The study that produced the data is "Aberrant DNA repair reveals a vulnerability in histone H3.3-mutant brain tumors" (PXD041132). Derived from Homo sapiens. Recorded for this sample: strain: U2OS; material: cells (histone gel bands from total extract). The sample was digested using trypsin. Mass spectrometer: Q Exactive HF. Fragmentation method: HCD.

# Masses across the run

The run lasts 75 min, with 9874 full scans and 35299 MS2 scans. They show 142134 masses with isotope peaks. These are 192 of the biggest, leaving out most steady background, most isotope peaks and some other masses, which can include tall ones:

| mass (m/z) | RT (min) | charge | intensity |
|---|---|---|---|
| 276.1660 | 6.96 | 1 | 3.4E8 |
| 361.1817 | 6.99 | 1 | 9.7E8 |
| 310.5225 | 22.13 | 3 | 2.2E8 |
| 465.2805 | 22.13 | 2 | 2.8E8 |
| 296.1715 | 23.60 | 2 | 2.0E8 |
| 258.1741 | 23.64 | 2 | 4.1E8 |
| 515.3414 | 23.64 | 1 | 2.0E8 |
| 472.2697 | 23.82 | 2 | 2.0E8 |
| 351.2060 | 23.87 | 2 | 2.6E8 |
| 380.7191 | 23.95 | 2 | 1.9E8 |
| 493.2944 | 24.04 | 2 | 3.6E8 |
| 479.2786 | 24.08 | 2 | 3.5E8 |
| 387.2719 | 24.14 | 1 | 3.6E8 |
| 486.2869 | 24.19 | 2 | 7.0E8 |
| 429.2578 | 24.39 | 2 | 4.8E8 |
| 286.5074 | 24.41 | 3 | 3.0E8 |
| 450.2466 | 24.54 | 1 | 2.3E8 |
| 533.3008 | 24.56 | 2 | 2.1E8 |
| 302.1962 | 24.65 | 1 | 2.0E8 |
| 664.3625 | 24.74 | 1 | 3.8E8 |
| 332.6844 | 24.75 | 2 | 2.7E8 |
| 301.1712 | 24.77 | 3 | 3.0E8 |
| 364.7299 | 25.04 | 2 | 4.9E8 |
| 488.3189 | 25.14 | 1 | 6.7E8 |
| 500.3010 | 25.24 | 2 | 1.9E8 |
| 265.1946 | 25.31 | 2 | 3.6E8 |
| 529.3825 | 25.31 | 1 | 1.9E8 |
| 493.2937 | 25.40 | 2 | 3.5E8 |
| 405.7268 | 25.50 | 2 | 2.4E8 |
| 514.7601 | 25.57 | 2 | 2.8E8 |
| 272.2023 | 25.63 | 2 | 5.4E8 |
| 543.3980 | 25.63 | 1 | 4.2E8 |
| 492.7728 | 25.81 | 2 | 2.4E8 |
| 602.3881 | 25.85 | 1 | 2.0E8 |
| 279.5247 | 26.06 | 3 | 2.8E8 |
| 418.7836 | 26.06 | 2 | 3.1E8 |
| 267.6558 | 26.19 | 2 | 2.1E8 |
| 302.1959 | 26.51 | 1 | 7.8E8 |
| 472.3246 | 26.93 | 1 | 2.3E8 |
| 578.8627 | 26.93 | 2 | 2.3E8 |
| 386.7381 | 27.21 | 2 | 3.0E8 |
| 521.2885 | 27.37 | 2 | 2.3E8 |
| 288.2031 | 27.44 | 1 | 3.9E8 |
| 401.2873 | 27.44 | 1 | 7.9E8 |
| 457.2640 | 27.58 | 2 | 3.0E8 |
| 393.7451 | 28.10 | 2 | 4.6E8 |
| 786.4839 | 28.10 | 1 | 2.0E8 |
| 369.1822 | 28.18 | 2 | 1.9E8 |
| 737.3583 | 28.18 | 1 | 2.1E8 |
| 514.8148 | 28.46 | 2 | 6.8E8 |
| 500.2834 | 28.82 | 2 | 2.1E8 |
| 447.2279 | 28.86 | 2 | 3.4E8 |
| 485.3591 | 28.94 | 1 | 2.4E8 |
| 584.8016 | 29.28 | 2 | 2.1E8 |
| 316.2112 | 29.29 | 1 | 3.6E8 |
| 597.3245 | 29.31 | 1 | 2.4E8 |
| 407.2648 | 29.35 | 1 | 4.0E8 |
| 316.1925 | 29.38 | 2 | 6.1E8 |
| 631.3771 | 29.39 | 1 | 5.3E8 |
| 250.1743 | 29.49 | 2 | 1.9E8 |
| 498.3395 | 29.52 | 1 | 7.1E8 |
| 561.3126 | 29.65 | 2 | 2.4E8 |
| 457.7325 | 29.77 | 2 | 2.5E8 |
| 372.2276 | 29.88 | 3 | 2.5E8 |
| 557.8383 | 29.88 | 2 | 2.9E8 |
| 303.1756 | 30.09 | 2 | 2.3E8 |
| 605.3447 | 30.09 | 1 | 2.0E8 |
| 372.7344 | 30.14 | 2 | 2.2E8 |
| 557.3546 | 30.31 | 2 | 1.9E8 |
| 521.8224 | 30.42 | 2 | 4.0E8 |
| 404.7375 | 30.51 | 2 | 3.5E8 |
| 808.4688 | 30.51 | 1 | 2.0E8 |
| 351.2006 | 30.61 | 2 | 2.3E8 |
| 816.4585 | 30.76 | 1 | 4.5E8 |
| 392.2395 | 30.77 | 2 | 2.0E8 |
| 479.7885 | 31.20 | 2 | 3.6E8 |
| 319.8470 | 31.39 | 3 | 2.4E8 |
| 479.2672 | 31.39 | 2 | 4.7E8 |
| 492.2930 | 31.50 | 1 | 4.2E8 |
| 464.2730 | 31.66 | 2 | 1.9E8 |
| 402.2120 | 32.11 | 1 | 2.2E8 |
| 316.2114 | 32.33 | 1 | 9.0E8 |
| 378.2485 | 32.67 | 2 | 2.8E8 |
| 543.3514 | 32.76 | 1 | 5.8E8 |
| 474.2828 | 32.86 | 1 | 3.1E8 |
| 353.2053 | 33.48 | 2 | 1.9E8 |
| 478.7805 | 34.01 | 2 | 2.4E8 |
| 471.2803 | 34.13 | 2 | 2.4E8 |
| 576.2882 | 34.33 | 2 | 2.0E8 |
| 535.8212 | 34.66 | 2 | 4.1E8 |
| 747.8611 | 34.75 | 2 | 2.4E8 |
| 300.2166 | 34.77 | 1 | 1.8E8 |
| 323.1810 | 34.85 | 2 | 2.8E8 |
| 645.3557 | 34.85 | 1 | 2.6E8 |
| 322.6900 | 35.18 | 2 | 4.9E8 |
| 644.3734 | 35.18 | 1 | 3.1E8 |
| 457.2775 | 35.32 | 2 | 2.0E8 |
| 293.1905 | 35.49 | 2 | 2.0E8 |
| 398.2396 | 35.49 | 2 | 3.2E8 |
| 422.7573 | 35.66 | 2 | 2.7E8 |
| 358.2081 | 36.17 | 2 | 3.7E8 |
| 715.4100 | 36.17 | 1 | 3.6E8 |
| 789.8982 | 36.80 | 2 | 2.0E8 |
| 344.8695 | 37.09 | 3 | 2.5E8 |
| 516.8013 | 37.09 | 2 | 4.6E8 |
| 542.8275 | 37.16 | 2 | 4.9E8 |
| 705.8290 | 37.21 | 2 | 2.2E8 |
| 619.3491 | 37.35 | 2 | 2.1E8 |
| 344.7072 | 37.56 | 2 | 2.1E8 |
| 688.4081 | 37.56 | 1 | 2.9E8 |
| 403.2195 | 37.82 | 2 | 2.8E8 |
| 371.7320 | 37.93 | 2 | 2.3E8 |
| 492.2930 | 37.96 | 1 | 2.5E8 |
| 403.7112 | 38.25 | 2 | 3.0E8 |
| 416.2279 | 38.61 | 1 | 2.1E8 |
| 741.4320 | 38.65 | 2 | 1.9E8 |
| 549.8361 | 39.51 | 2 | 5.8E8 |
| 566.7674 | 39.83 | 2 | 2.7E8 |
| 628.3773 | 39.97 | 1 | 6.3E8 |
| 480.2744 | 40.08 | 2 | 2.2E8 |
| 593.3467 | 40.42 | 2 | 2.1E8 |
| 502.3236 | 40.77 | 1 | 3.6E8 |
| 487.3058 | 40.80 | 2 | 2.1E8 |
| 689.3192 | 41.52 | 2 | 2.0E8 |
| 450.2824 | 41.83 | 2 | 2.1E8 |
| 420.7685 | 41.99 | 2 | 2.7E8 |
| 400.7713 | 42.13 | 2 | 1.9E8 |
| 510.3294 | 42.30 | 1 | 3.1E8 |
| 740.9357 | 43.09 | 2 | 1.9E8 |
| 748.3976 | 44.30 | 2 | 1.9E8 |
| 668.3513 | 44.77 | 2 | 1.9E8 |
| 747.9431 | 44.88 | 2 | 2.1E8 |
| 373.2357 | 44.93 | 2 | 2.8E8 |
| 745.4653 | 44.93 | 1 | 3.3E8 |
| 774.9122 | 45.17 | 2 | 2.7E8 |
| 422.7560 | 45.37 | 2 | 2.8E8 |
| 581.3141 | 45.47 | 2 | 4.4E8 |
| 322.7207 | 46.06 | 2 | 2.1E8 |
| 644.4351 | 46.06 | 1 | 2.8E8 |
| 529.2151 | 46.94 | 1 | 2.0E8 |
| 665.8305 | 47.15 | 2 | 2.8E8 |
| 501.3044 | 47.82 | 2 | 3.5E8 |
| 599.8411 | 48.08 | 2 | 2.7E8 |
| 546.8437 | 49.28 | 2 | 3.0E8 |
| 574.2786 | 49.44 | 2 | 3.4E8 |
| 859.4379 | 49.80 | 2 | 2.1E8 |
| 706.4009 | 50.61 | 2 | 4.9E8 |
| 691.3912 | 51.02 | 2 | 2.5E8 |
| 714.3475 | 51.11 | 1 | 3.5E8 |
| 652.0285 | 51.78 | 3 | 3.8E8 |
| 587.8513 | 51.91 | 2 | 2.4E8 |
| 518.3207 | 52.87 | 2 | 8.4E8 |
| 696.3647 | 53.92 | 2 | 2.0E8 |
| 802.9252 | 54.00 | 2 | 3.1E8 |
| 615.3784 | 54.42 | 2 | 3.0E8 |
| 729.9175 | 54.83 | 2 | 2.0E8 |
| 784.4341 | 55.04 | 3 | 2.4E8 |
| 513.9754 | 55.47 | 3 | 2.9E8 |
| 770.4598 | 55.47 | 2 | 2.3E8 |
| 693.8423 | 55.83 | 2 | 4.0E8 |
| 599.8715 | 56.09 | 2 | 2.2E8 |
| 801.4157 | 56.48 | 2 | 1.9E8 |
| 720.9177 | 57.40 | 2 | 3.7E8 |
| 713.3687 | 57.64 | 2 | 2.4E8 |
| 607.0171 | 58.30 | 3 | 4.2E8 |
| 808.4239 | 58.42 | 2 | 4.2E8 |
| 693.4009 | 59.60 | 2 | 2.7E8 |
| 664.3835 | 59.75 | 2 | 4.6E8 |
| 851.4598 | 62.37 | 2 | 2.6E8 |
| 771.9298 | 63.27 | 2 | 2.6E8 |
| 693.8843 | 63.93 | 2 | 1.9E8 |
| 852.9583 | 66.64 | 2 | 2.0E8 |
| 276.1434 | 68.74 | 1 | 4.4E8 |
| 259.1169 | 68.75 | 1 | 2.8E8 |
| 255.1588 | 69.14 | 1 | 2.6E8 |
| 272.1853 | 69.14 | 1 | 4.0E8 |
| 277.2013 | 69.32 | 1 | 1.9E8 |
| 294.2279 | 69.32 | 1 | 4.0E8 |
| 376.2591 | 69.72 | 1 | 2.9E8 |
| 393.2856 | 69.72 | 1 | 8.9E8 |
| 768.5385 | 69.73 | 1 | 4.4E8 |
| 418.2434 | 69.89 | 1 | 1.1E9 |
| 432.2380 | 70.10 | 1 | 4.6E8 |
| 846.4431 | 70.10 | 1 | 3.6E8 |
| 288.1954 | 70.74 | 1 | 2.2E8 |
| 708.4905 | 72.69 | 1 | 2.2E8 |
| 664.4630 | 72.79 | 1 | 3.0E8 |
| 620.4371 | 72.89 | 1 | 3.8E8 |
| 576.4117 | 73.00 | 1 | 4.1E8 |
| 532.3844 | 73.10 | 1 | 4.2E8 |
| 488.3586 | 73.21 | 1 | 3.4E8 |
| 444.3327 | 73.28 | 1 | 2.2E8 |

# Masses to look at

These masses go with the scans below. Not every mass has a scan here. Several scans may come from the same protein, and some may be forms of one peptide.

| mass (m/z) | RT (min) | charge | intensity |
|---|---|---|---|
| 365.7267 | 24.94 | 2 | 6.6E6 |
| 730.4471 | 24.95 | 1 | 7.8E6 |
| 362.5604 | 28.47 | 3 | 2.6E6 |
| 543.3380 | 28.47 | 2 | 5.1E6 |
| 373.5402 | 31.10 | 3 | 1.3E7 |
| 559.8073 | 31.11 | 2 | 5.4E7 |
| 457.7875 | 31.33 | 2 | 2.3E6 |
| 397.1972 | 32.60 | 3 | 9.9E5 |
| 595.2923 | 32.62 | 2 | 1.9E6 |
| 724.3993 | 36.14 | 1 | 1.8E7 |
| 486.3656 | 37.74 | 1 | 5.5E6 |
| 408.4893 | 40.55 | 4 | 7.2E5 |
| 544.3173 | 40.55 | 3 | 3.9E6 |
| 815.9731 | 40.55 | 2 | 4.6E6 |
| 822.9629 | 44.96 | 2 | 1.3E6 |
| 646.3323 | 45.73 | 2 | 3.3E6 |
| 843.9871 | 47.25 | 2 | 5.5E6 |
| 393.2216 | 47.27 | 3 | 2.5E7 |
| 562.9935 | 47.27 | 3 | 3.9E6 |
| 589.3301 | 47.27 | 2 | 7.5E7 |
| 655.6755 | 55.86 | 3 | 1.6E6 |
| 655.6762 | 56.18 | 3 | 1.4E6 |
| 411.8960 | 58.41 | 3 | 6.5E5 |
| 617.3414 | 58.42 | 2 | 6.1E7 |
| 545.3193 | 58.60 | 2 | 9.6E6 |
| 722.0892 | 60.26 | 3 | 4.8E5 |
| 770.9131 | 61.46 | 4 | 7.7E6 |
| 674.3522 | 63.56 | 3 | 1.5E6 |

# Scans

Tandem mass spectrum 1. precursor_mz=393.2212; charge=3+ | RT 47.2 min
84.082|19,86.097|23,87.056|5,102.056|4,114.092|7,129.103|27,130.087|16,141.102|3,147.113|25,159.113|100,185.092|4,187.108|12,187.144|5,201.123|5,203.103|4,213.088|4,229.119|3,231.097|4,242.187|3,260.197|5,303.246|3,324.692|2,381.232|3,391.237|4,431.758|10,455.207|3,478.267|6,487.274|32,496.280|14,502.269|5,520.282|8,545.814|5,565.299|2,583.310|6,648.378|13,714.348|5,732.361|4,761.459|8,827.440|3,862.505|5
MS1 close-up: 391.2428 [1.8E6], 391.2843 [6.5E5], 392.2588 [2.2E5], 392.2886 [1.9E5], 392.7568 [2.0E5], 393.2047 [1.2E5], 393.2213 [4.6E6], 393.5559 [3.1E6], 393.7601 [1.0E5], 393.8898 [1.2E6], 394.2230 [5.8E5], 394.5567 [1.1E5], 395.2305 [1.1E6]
Annotated peaks: 147.113 [y1 +K], 260.197 [y2 +I], 391.237 [y3 +M], 520.282 [y4 +E], 648.378 [y5 +K], 324.692 [y5^2], 761.459 [y6 +L], 381.232 [y6^2], 862.505 [y7 +T], 431.758 [y7^2], 496.280 [y8^2 +E], 545.814 [y9^2 +V], 187.108 [b2 +SV], 129.103 [y1-18], 130.087 [y1-17], 242.187 [y2-18], 502.269 [y4-18], 487.274 [y8-18^2], 159.113 [a2], 201.123 [int(VE-28)], 203.103 [int(ET-28)], 213.088 [int(ET-18)], 229.119 [int(VE)], 231.097 [int(ET)], 84.082 [K-17 immonium], 86.097 [L/I immonium], 102.056 [E immonium]
First choice: SVETLKEMIK, secure
Protein: Pyruvate kinase PKM (PKM, P14618)

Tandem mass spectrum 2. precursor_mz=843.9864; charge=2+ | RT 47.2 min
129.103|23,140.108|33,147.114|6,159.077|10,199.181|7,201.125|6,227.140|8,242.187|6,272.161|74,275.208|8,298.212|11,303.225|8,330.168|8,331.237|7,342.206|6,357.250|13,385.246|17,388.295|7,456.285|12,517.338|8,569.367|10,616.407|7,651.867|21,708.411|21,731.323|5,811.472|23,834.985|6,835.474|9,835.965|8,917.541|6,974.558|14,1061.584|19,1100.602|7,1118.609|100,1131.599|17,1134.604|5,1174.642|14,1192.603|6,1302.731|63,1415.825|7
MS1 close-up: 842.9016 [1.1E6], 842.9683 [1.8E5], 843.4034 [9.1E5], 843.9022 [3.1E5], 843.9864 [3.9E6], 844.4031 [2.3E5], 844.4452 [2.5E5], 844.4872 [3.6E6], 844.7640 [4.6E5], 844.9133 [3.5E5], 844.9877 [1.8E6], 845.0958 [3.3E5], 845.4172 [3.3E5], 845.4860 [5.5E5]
Annotated peaks: 147.114 [y1 +K], 275.208 [y2 +K], 388.295 [y3 +L], 517.338 [y4 +E], 616.407 [y5 +V], 917.541 [y8 +TAE], 974.558 [y9 +G], 1061.584 [y10 +S], 1118.609 [y11 +G], 1302.731 [y12 +K[+56.0262]], 651.867 [y12^2], 1415.825 [y13 +I], 708.411 [y13^2], 159.077 [b2 +TG], 272.161 [b3 +L], 385.246 [b4 +I], 569.367 [b5 +K[+56.0262]], 129.103 [y1-18], 1100.602 [y11-18], 357.250 [a4], 834.985 [precursor-18^2], 835.474 [precursor-17^2], 242.187 [int(LK)], 298.212 [int(IK[+56.0262])], 342.206 [int(VEL)]
First choice: TGLIK[+56.0262]GSGTAEVELKK, probable
Protein: Pyruvate kinase PKM (PKM, P14618)

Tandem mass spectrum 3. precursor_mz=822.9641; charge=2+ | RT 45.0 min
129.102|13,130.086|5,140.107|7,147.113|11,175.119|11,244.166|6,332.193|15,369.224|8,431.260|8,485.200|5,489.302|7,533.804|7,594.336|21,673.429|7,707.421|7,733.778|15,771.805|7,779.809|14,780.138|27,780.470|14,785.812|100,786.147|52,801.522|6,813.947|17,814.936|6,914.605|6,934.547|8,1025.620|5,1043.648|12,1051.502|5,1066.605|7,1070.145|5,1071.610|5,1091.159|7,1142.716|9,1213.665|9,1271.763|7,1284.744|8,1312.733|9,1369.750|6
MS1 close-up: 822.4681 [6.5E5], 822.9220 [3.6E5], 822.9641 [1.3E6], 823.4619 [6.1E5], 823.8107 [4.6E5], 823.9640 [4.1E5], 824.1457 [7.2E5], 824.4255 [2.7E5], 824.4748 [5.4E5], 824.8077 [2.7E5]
Annotated peaks: 147.113 [y1 +K], 489.302 [y5], 673.429 [y6 +K[+56.0262]], 801.522 [y7 +K], 914.605 [y8 +L], 1043.648 [y9 +E], 1142.716 [y10 +V], 1271.763 [y11 +E], 129.102 [y1-18], 130.086 [y1-17], 485.200 [b6-18]
First choice: GSGTAEVELKK[+56.0262]GATLK, probable
Protein: Pyruvate kinase PKM (PKM, P14618)

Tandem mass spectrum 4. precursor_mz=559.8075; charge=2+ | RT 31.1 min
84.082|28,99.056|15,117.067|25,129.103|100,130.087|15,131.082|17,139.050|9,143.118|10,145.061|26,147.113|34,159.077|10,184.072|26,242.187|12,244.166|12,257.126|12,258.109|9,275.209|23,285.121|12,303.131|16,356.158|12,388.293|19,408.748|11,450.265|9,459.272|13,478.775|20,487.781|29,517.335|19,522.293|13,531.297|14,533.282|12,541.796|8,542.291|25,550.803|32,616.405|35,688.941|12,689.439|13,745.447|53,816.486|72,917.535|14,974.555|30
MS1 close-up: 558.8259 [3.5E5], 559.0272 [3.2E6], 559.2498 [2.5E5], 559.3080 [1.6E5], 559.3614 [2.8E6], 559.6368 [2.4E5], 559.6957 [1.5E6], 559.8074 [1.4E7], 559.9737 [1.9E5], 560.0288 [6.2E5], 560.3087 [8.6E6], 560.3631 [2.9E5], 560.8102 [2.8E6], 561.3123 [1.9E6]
Relative to scan 3, this peptide measures about 526.31 Da lighter. The peaks in common include that scan's y1. Moved by the same mass: scan 3's y7 to 275.209 (y2 here), y8 to 388.293 (y3 here), y9 to 517.335 (y4 here), y10 to 616.405 (y5 here), y11 to 745.447 (y6 here).
Annotated peaks: 147.113 [y1 +K], 275.209 [y2 +K], 388.293 [y3 +L], 517.335 [y4 +E], 616.405 [y5 +V], 745.447 [y6 +E], 816.486 [y7 +A], 408.748 [y7^2], 917.535 [y8 +T], 459.272 [y8^2], 974.555 [y9 +G], 487.781 [y9^2], 531.297 [y10^2 +S], 145.061 [b2 +GS], 303.131 [b4 +GT], 129.103 [y1-18], 130.087 [y1-17], 450.265 [y8-18^2], 478.775 [y9-18^2], 522.293 [y10-18^2], 184.072 [b3-18], 285.121 [b4-18], 356.158 [b5-18], 117.067 [a2], 550.803 [precursor-18^2], 131.082 [int(GT-28)], 159.077 [int(GT)], 242.187 [int(LK)], 84.082 [K-17 immonium]
First choice: GSGTAEVELKK, secure
Protein: Pyruvate kinase PKM (PKM, P14618)

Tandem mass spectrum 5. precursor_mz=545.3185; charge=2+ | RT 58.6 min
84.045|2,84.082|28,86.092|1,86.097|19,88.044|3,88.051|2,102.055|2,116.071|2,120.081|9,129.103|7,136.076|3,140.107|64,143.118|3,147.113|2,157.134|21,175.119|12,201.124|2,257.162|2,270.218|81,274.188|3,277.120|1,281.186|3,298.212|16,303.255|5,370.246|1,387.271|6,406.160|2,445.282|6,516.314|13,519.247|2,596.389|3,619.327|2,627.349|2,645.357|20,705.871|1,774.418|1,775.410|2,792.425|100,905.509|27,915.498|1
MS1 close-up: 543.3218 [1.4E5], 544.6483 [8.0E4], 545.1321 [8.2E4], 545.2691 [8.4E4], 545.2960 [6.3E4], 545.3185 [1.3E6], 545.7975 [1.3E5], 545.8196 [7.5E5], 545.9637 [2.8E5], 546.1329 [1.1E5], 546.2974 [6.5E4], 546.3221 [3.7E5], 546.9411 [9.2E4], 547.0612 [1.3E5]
Annotated peaks: 175.119 [y1 +R], 274.188 [y2 +V], 387.271 [y3 +L], 516.314 [y4 +E], 645.357 [y5 +E], 792.425 [y6 +F], 905.509 [y7 +L], 298.212 [b2 +K[+56.0262]L], 445.282 [b3 +F], 257.162 [y2-17], 370.246 [y3-17], 627.349 [y5-18], 774.418 [y6-18], 281.186 [b2-17], 157.134 [a1], 270.218 [a2], 277.120 [int(FE)], 406.160 [int(FEE)], 519.247 [int(LFEE)], 84.045 [E-18 immonium], 86.097 [L/I immonium], 102.055 [E immonium], 120.081 [F immonium]
First choice: K[+56.0262]LFEELVR, probable
Protein: a variant or close relative of Pyruvate kinase PKM (PKM, P14618)

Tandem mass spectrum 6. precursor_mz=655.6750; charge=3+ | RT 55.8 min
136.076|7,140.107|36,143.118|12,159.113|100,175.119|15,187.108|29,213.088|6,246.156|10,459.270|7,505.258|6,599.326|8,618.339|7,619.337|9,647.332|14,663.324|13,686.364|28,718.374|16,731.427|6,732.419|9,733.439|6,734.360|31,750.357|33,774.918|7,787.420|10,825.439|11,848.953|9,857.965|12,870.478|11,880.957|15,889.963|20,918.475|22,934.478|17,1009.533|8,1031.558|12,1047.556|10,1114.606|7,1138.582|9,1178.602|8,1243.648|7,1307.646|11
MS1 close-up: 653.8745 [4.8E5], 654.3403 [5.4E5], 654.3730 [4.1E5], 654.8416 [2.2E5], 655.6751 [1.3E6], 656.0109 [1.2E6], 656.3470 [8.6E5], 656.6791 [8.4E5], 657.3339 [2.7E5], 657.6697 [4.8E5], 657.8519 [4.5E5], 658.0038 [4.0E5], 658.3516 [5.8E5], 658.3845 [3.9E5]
Compared with scan 1, the neutral mass is about 787.36 Da heavier. Shared peaks include scan 1's b2. Moved by the same mass, divided by the ion's charge: scan 1's y1 to 934.478 (y8 here), y2 to 1047.556 (y9 here), y3 to 1178.602 (y10 here), y4 to 1307.646 (y11 here), y5^2 to 718.374 (y12^2 here).
Annotated peaks: 175.119 [y1 +R], 246.156 [y2 +A], 459.270 [y4 +NV], 663.324 [y6 +GM[+15.9949]], 750.357 [y7 +S], 934.478 [y8 +K[+56.0262]], 1047.556 [y9 +I], 1178.602 [y10 +M], 1307.646 [y11 +E], 718.374 [y12^2 +K], 774.918 [y13^2 +L], 825.439 [y14^2 +T], 889.963 [y15^2 +E], 187.108 [b2 +SV], 787.420 [b7], 870.478 [y8-64], 1114.606 [y10-64], 1243.648 [y11-64], 857.965 [y15-64^2], 880.957 [y15-18^2], 599.326 [b10-18^2], 159.113 [a2]
First choice: SVETLKEMIK[+56.0262]SGM[+15.9949]NVAR, probable
Protein: Pyruvate kinase PKM (PKM, P14618)

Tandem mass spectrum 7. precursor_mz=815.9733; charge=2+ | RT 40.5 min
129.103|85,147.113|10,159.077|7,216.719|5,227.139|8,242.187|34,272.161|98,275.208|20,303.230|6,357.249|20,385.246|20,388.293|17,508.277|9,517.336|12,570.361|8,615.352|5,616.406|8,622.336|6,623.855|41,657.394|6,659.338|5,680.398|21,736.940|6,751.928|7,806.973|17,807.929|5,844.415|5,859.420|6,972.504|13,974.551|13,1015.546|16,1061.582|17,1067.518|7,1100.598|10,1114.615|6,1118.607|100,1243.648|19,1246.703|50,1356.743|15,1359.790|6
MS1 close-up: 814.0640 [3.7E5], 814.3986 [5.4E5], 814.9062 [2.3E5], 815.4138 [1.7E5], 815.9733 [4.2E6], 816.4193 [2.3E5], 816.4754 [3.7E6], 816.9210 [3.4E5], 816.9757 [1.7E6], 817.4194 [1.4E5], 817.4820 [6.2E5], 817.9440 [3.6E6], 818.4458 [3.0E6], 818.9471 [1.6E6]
Compared with scan 2, the neutral mass is about 56.03 Da lighter. Shared peaks include that scan's y1, y2, y3, y4, y5, y9, y10 and y11. Shifted by that mass, divided by the ion's charge: that scan's y12 to 1246.703, y12^2 to 623.855, y13 to 1359.790, y13^2 to 680.398.
Annotated peaks: 147.113 [y1 +K], 275.208 [y2 +K], 388.293 [y3 +L], 517.336 [y4 +E], 616.406 [y5 +V], 974.551 [y9], 1061.582 [y10 +S], 1118.607 [y11 +G], 1246.703 [y12 +K], 623.855 [y12^2], 1359.790 [y13 +I], 680.398 [y13^2], 736.940 [y14^2 +L], 159.077 [b2 +TG], 272.161 [b3 +L], 385.246 [b4 +I], 570.361 [b6 +KG], 657.394 [b7 +S], 1015.546 [b11], 508.277 [b11^2], 1114.615 [b12 +V], 1243.648 [b13 +E], 622.336 [b13^2], 1356.743 [b14 +L], 129.103 [y1-18], 1100.598 [y11-18], 357.249 [a4], 806.973 [precursor-18^2], 242.187 [int(IK)]
First choice: TGLIKGSGTAEVELKK, secure
Protein: Pyruvate kinase PKM (PKM, P14618)

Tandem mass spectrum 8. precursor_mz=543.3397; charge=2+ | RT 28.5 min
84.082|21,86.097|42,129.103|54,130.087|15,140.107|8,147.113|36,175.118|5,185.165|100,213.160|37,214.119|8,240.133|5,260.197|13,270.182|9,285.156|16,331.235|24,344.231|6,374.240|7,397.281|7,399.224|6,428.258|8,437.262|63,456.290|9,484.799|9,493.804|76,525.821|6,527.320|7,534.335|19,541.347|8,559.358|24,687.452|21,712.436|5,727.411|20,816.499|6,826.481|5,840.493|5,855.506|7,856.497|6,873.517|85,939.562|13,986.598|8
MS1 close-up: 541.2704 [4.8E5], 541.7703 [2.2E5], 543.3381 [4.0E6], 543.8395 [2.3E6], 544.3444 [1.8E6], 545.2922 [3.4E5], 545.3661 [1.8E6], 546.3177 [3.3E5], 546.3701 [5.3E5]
Annotated peaks: 147.113 [y1 +K], 260.197 [y2 +I], 374.240 [y3 +N], 559.358 [y5 +GK], 687.452 [y6 +K], 344.231 [y6^2], 816.499 [y7 +E], 873.517 [y8 +G], 437.262 [y8^2], 986.598 [y9 +L], 493.804 [y9^2], 213.160 [b2 +VL], 270.182 [b3 +G], 399.224 [b4 +E], 527.320 [b5 +K], 712.436 [b7 +GK], 826.481 [b8 +N], 939.562 [b9 +I], 129.103 [y1-18], 130.087 [y1-17], 855.506 [y8-18], 856.497 [y8-17], 428.258 [y8-18^2], 484.799 [y9-18^2], 185.165 [a2], 534.335 [precursor-18^2], 84.082 [K-17 immonium], 86.097 [L/I immonium]
First choice: VLGEKGKNIK, secure
Protein: Pyruvate kinase PKM (PKM, P14618)

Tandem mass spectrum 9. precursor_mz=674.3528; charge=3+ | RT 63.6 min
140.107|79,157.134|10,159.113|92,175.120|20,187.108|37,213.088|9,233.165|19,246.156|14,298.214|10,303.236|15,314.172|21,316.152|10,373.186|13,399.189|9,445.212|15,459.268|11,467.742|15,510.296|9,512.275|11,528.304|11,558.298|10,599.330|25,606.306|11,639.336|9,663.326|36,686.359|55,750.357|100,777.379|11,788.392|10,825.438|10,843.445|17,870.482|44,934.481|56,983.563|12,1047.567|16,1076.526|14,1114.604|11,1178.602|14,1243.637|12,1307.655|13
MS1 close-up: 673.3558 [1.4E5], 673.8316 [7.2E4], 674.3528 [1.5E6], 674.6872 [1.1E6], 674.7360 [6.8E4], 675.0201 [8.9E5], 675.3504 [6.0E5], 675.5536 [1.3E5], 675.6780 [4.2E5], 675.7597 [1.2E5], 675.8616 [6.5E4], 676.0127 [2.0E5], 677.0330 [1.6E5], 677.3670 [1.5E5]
Against scan 6, this peptide measures about 56.03 Da heavier. Shared peaks include scan 6's y2, y4, y6, y7, y8, y9, y10 and y11. Moved by the same mass: scan 6's b7 to 843.445.
Annotated peaks: 175.120 [y1 +R], 246.156 [y2 +A], 459.268 [y4 +NV], 606.306 [y5 +M[+15.9949]], 663.326 [y6 +G], 750.357 [y7 +S], 934.481 [y8 +K[+56.0262]], 467.742 [y8^2], 1047.567 [y9 +I], 1178.602 [y10 +M], 1307.655 [y11 +E], 187.108 [b2 +SV], 316.152 [b3 +E], 843.445 [b7], 599.330 [y6-64], 686.359 [y7-64], 870.482 [y8-64], 983.563 [y9-64], 1114.604 [y10-64], 399.189 [b4-18], 512.275 [b5-18], 825.438 [b7-18], 159.113 [a2], 298.214 [int(LK[+56.0262])], 314.172 [int(K[+56.0262]E)], 445.212 [int(K[+56.0262]EM)], 528.304 [int(ETLK[+56.0262])], 558.298 [int(LK[+56.0262]EM)]
First choice: SVETLK[+56.0262]EMIK[+56.0262]SGM[+15.9949]NVAR, probable
Protein: Pyruvate kinase PKM (PKM, P14618)

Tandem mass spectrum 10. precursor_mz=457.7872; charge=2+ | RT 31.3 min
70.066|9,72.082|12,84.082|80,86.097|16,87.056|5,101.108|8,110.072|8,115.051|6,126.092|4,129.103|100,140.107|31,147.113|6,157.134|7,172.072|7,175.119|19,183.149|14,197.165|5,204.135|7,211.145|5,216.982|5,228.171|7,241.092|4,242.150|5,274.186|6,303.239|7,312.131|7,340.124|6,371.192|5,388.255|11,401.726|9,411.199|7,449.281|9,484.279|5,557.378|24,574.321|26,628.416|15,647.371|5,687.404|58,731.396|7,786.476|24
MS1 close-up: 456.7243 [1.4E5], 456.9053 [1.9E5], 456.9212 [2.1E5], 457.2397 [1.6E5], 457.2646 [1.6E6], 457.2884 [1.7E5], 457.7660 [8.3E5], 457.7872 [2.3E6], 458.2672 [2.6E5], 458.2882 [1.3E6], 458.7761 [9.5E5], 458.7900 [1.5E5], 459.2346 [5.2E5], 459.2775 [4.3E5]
Annotated peaks: 147.113 [y1 +K], 204.135 [y2 +G], 388.255 [y3 +K[+56.0262]], 574.321 [y5 +GE], 687.404 [y6 +L], 786.476 [y7 +V], 228.171 [b2 +KV], 129.103 [y1-18], 211.145 [b2-17], 101.108 [a1], 371.192 [int(GEK[+56.0262])], 484.279 [int(LGEK[+56.0262])], 72.082 [V immonium], 84.082 [K-17 immonium], 86.097 [L/I immonium]
First choice: KVLGEK[+56.0262]GK, probable
Protein: Pyruvate kinase PKM (PKM, P14618)

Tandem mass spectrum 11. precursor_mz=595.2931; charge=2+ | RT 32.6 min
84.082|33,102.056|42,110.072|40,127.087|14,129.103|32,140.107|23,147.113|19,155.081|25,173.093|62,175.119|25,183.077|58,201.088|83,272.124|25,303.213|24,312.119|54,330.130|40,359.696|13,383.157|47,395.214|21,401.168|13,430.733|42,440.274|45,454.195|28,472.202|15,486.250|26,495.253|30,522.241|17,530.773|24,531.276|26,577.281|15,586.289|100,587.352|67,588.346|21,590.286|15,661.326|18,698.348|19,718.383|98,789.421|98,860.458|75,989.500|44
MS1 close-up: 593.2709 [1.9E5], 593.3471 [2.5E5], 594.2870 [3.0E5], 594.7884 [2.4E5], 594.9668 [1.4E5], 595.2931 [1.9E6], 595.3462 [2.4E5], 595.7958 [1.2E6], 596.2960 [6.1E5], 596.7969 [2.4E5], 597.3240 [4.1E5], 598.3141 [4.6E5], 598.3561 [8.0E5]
Annotated peaks: 147.113 [y1 +K], 303.213 [y2 +R], 440.274 [y3 +H], 718.383 [y5 +MF], 359.696 [y5^2], 789.421 [y6 +A], 395.214 [y6^2], 860.458 [y7 +A], 430.733 [y7^2], 989.500 [y8 +E], 495.253 [y8^2], 530.773 [y9^2 +A], 201.088 [b2 +EA], 330.130 [b3 +E], 401.168 [b4 +A], 472.202 [b5 +A], 522.241 [b9^2], 129.103 [y1-18], 486.250 [y8-18^2], 183.077 [b2-18], 312.119 [b3-18], 383.157 [b4-18], 454.195 [b5-18], 102.056 [a1], 173.093 [a2], 586.289 [precursor-18^2], 272.124 [int(AEA)], 84.082 [K-17 immonium], 110.072 [H immonium], 531.276 [y9^2 13C]
First choice: EAEAAMFHRK, secure
Protein: a variant or close relative of Pyruvate kinase PKM (PKM, P14618)

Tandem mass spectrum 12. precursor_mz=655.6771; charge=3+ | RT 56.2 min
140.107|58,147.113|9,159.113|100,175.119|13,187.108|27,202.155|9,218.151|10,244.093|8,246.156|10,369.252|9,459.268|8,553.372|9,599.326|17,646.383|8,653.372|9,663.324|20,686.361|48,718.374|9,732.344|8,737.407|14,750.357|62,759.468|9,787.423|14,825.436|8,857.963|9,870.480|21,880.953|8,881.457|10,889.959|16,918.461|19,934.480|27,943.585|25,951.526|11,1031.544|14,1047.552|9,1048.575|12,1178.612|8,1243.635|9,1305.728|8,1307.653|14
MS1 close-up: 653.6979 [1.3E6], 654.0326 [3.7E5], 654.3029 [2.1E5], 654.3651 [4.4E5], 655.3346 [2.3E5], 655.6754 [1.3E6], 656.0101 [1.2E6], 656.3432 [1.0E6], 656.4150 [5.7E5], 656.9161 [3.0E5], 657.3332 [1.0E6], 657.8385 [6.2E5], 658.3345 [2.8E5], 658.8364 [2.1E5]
The same precursor as scan 6 and at about the same time. Shared peaks include that scan's y6, y7, y8, y10, y11, y12^2, y14^2 and y15^2.
Annotated peaks: 175.119 [y1 +R], 246.156 [y2 +A], 459.268 [y4 +NV], 663.324 [y6 +GM[+15.9949]], 750.357 [y7 +S], 934.480 [y8 +K[+56.0262]], 1178.612 [y10 +MI], 1307.653 [y11 +E], 718.374 [y12^2 +K], 825.436 [y14^2 +TL], 889.959 [y15^2 +E], 187.108 [b2 +SV], 787.423 [b7], 918.461 [b8 +M], 1031.544 [b9 +I], 686.361 [y7-64], 732.344 [y7-18], 870.480 [y8-64], 857.963 [y15-64^2], 880.953 [y15-18^2], 599.326 [b10-18^2], 159.113 [a2], 881.457 [y15-18^2 13C]
First choice: SVETLKEMIK[+56.0262]SGM[+15.9949]NVAR, probable
Protein: Pyruvate kinase PKM (PKM, P14618)

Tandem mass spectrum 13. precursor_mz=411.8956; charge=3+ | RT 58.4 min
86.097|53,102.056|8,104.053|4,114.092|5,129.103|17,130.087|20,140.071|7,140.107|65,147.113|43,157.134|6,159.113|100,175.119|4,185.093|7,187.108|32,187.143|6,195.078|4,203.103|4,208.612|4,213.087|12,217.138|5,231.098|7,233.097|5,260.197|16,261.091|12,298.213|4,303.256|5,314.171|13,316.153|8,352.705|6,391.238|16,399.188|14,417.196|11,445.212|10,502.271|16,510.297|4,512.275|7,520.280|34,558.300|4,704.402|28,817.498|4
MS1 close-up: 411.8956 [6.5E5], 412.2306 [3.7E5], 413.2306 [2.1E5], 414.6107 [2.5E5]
Against scan 1, this peptide measures about 56.02 Da heavier. Recurring here: scan 1's b2, y1, y2, y3 and y4. Moved by the same mass, divided by the ion's charge: that scan's y5 to 704.402, y5^2 to 352.705.
Annotated peaks: 147.113 [y1 +K], 260.197 [y2 +I], 391.238 [y3 +M], 520.280 [y4 +E], 704.402 [y5 +K[+56.0262]], 352.705 [y5^2], 187.108 [b2 +SV], 316.153 [b3 +E], 417.196 [b4 +T], 129.103 [y1-18], 130.087 [y1-17], 502.271 [y4-18], 399.188 [b4-18], 512.275 [b5-18], 159.113 [a2], 203.103 [int(ET-28)], 213.087 [int(ET-18)], 231.098 [int(ET)], 233.097 [int(EM-28)], 261.091 [int(EM)], 298.213 [int(LK[+56.0262])], 314.171 [int(K[+56.0262]E)], 445.212 [int(K[+56.0262]EM)], 558.300 [int(LK[+56.0262]EM)], 86.097 [L/I immonium], 102.056 [E immonium], 104.053 [M immonium]
First choice: SVETLK[+56.0262]EMIK, probable
Protein: Pyruvate kinase PKM (PKM, P14618)

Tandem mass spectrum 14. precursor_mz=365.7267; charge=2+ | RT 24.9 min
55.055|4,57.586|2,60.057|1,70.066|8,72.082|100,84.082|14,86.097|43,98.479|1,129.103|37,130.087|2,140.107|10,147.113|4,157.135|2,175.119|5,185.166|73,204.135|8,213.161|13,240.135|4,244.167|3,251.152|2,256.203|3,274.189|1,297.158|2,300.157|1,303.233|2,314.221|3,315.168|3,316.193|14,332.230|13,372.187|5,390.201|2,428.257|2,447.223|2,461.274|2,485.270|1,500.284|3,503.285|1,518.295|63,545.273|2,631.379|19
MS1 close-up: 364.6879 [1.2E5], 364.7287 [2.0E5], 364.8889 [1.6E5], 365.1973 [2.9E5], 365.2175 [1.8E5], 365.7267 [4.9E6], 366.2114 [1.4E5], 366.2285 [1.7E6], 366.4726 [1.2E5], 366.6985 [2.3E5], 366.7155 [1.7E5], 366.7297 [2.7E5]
Against scan 8, this peptide measures about 355.23 Da lighter. Recurring here: that scan's b2 and y1. Shifted by that mass: scan 8's y5 to 204.135 (y2 here), y6 to 332.230 (y3 here), y7 to 461.274 (y4 here), y8 to 518.295 (y5 here), y9 to 631.379 (y6 here).
Annotated peaks: 147.113 [y1 +K], 204.135 [y2 +G], 332.230 [y3 +K], 461.274 [y4 +E], 518.295 [y5 +G], 631.379 [y6 +L], 316.193 [y6^2], 213.161 [b2 +VL], 129.103 [y1-18], 130.087 [y1-17], 314.221 [y3-18], 500.284 [y5-18], 185.166 [a2], 297.158 [int(GEK-18)], 300.157 [int(LGE)], 315.168 [int(GEK)], 372.187 [int(GEKG)], 72.082 [V immonium], 84.082 [K-17 immonium], 86.097 [L/I immonium]
First choice: VLGEKGK, secure
Protein: Pyruvate kinase PKM (PKM, P14618)

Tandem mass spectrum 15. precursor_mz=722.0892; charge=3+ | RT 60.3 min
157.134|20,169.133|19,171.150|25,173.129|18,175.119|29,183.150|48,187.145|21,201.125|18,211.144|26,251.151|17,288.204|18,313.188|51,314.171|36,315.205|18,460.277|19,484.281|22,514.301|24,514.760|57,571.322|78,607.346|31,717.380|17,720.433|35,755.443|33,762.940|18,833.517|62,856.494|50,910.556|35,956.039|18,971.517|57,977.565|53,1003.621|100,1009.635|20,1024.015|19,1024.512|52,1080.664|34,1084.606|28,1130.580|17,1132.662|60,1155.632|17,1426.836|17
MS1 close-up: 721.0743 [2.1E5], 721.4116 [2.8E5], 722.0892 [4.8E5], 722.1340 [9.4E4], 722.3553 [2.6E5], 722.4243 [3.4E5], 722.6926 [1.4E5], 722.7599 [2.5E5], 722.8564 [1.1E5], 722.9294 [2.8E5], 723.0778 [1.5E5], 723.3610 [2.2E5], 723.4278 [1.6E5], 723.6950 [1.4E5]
Annotated peaks: 175.119 [y1 +R], 288.204 [y2 +I], 514.301 [y4 +PE], 571.322 [y5 +G], 755.443 [y6 +K[+56.0262]], 856.494 [y7 +T], 971.517 [y8 +D], 1084.606 [y9 +L], 1155.632 [y10 +A], 977.565 [y17^2], 211.144 [b2 +PI], 910.556 [b8], 1009.635 [b9 +V], 1080.664 [b10 +A], 183.150 [a2]
First choice: PILYRPVAVALDTK[+56.0262]GPEIR, probable
Protein: Pyruvate kinase PKM (PKM, P14618)

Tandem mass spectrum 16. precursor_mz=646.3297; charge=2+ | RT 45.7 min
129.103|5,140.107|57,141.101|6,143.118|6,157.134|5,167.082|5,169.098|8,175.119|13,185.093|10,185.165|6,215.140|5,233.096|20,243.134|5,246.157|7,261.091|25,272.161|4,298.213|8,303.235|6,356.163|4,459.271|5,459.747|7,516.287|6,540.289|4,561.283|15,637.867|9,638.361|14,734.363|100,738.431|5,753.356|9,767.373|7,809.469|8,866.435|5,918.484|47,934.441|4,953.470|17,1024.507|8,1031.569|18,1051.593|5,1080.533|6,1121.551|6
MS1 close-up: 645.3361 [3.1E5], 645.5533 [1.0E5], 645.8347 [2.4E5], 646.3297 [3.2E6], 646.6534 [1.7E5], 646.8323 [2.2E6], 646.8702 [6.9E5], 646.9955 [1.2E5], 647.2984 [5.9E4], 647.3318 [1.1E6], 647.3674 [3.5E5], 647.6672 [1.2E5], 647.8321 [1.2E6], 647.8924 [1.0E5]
Relative to scan 6, the neutral mass is about 673.36 Da lighter. Recurring here: that scan's y1, y2 and y4.
Annotated peaks: 175.119 [y1 +R], 246.157 [y2 +A], 459.271 [y4 +NV], 734.363 [y7 +SGM], 918.484 [y8 +K[+56.0262]], 459.747 [y8^2], 1031.569 [y9 +I], 516.287 [y9^2], 261.091 [b2 +EM], 356.163 [b3-18], 540.289 [b4-18], 233.096 [a2], 272.161 [int(K[+56.0262]S)], 298.213 [int(IK[+56.0262])]
First choice: EMIK[+56.0262]SGMNVAR, probable
Protein: Pyruvate kinase PKM (PKM, P14618)

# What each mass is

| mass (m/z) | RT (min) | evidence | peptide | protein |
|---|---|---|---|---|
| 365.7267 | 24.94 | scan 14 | VLGEKGK | PKM |
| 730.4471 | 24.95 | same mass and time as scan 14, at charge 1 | VLGEKGK | PKM |
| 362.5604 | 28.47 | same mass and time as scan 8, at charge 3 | VLGEKGKNIK | PKM |
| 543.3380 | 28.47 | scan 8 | VLGEKGKNIK | PKM |
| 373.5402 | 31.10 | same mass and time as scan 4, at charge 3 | GSGTAEVELKK | PKM |
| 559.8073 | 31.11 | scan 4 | GSGTAEVELKK | PKM |
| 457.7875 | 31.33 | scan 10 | KVLGEK[+56.0262]GK | PKM |
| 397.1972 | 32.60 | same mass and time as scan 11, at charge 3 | EAEAAMFHRK | a variant or close relative of PKM |
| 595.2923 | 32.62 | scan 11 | EAEAAMFHRK | a variant or close relative of PKM |
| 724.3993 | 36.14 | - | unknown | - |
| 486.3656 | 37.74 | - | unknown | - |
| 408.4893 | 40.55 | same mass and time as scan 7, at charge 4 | TGLIKGSGTAEVELKK | PKM |
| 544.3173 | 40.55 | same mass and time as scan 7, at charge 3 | TGLIKGSGTAEVELKK | PKM |
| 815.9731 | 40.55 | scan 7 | TGLIKGSGTAEVELKK | PKM |
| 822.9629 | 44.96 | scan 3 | GSGTAEVELKK[+56.0262]GATLK | PKM |
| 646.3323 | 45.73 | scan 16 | EMIK[+56.0262]SGMNVAR | PKM |
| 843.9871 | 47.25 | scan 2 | TGLIK[+56.0262]GSGTAEVELKK | PKM |
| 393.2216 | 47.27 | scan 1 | SVETLKEMIK | PKM |
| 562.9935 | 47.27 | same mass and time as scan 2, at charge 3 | TGLIK[+56.0262]GSGTAEVELKK | PKM |
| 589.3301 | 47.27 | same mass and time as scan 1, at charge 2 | SVETLKEMIK | PKM |
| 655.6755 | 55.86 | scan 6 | SVETLKEMIK[+56.0262]SGM[+15.9949]NVAR | PKM |
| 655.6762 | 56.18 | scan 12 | SVETLKEMIK[+56.0262]SGM[+15.9949]NVAR | PKM |
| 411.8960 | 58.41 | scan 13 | SVETLK[+56.0262]EMIK | PKM |
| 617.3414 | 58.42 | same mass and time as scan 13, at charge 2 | SVETLK[+56.0262]EMIK | PKM |
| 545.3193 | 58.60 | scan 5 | K[+56.0262]LFEELVR | a variant or close relative of PKM |
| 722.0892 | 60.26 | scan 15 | PILYRPVAVALDTK[+56.0262]GPEIR | PKM |
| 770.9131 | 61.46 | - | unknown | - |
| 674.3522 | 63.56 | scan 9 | SVETLK[+56.0262]EMIK[+56.0262]SGM[+15.9949]NVAR | PKM |

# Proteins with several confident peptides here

- Scans 1, 2, 3, 4, 5, 6, 7, 8, 9, 10, 11, 12, 13, 14, 15 and 16: 12 peptides of Pyruvate kinase PKM (PKM, P14618) or of its close relatives.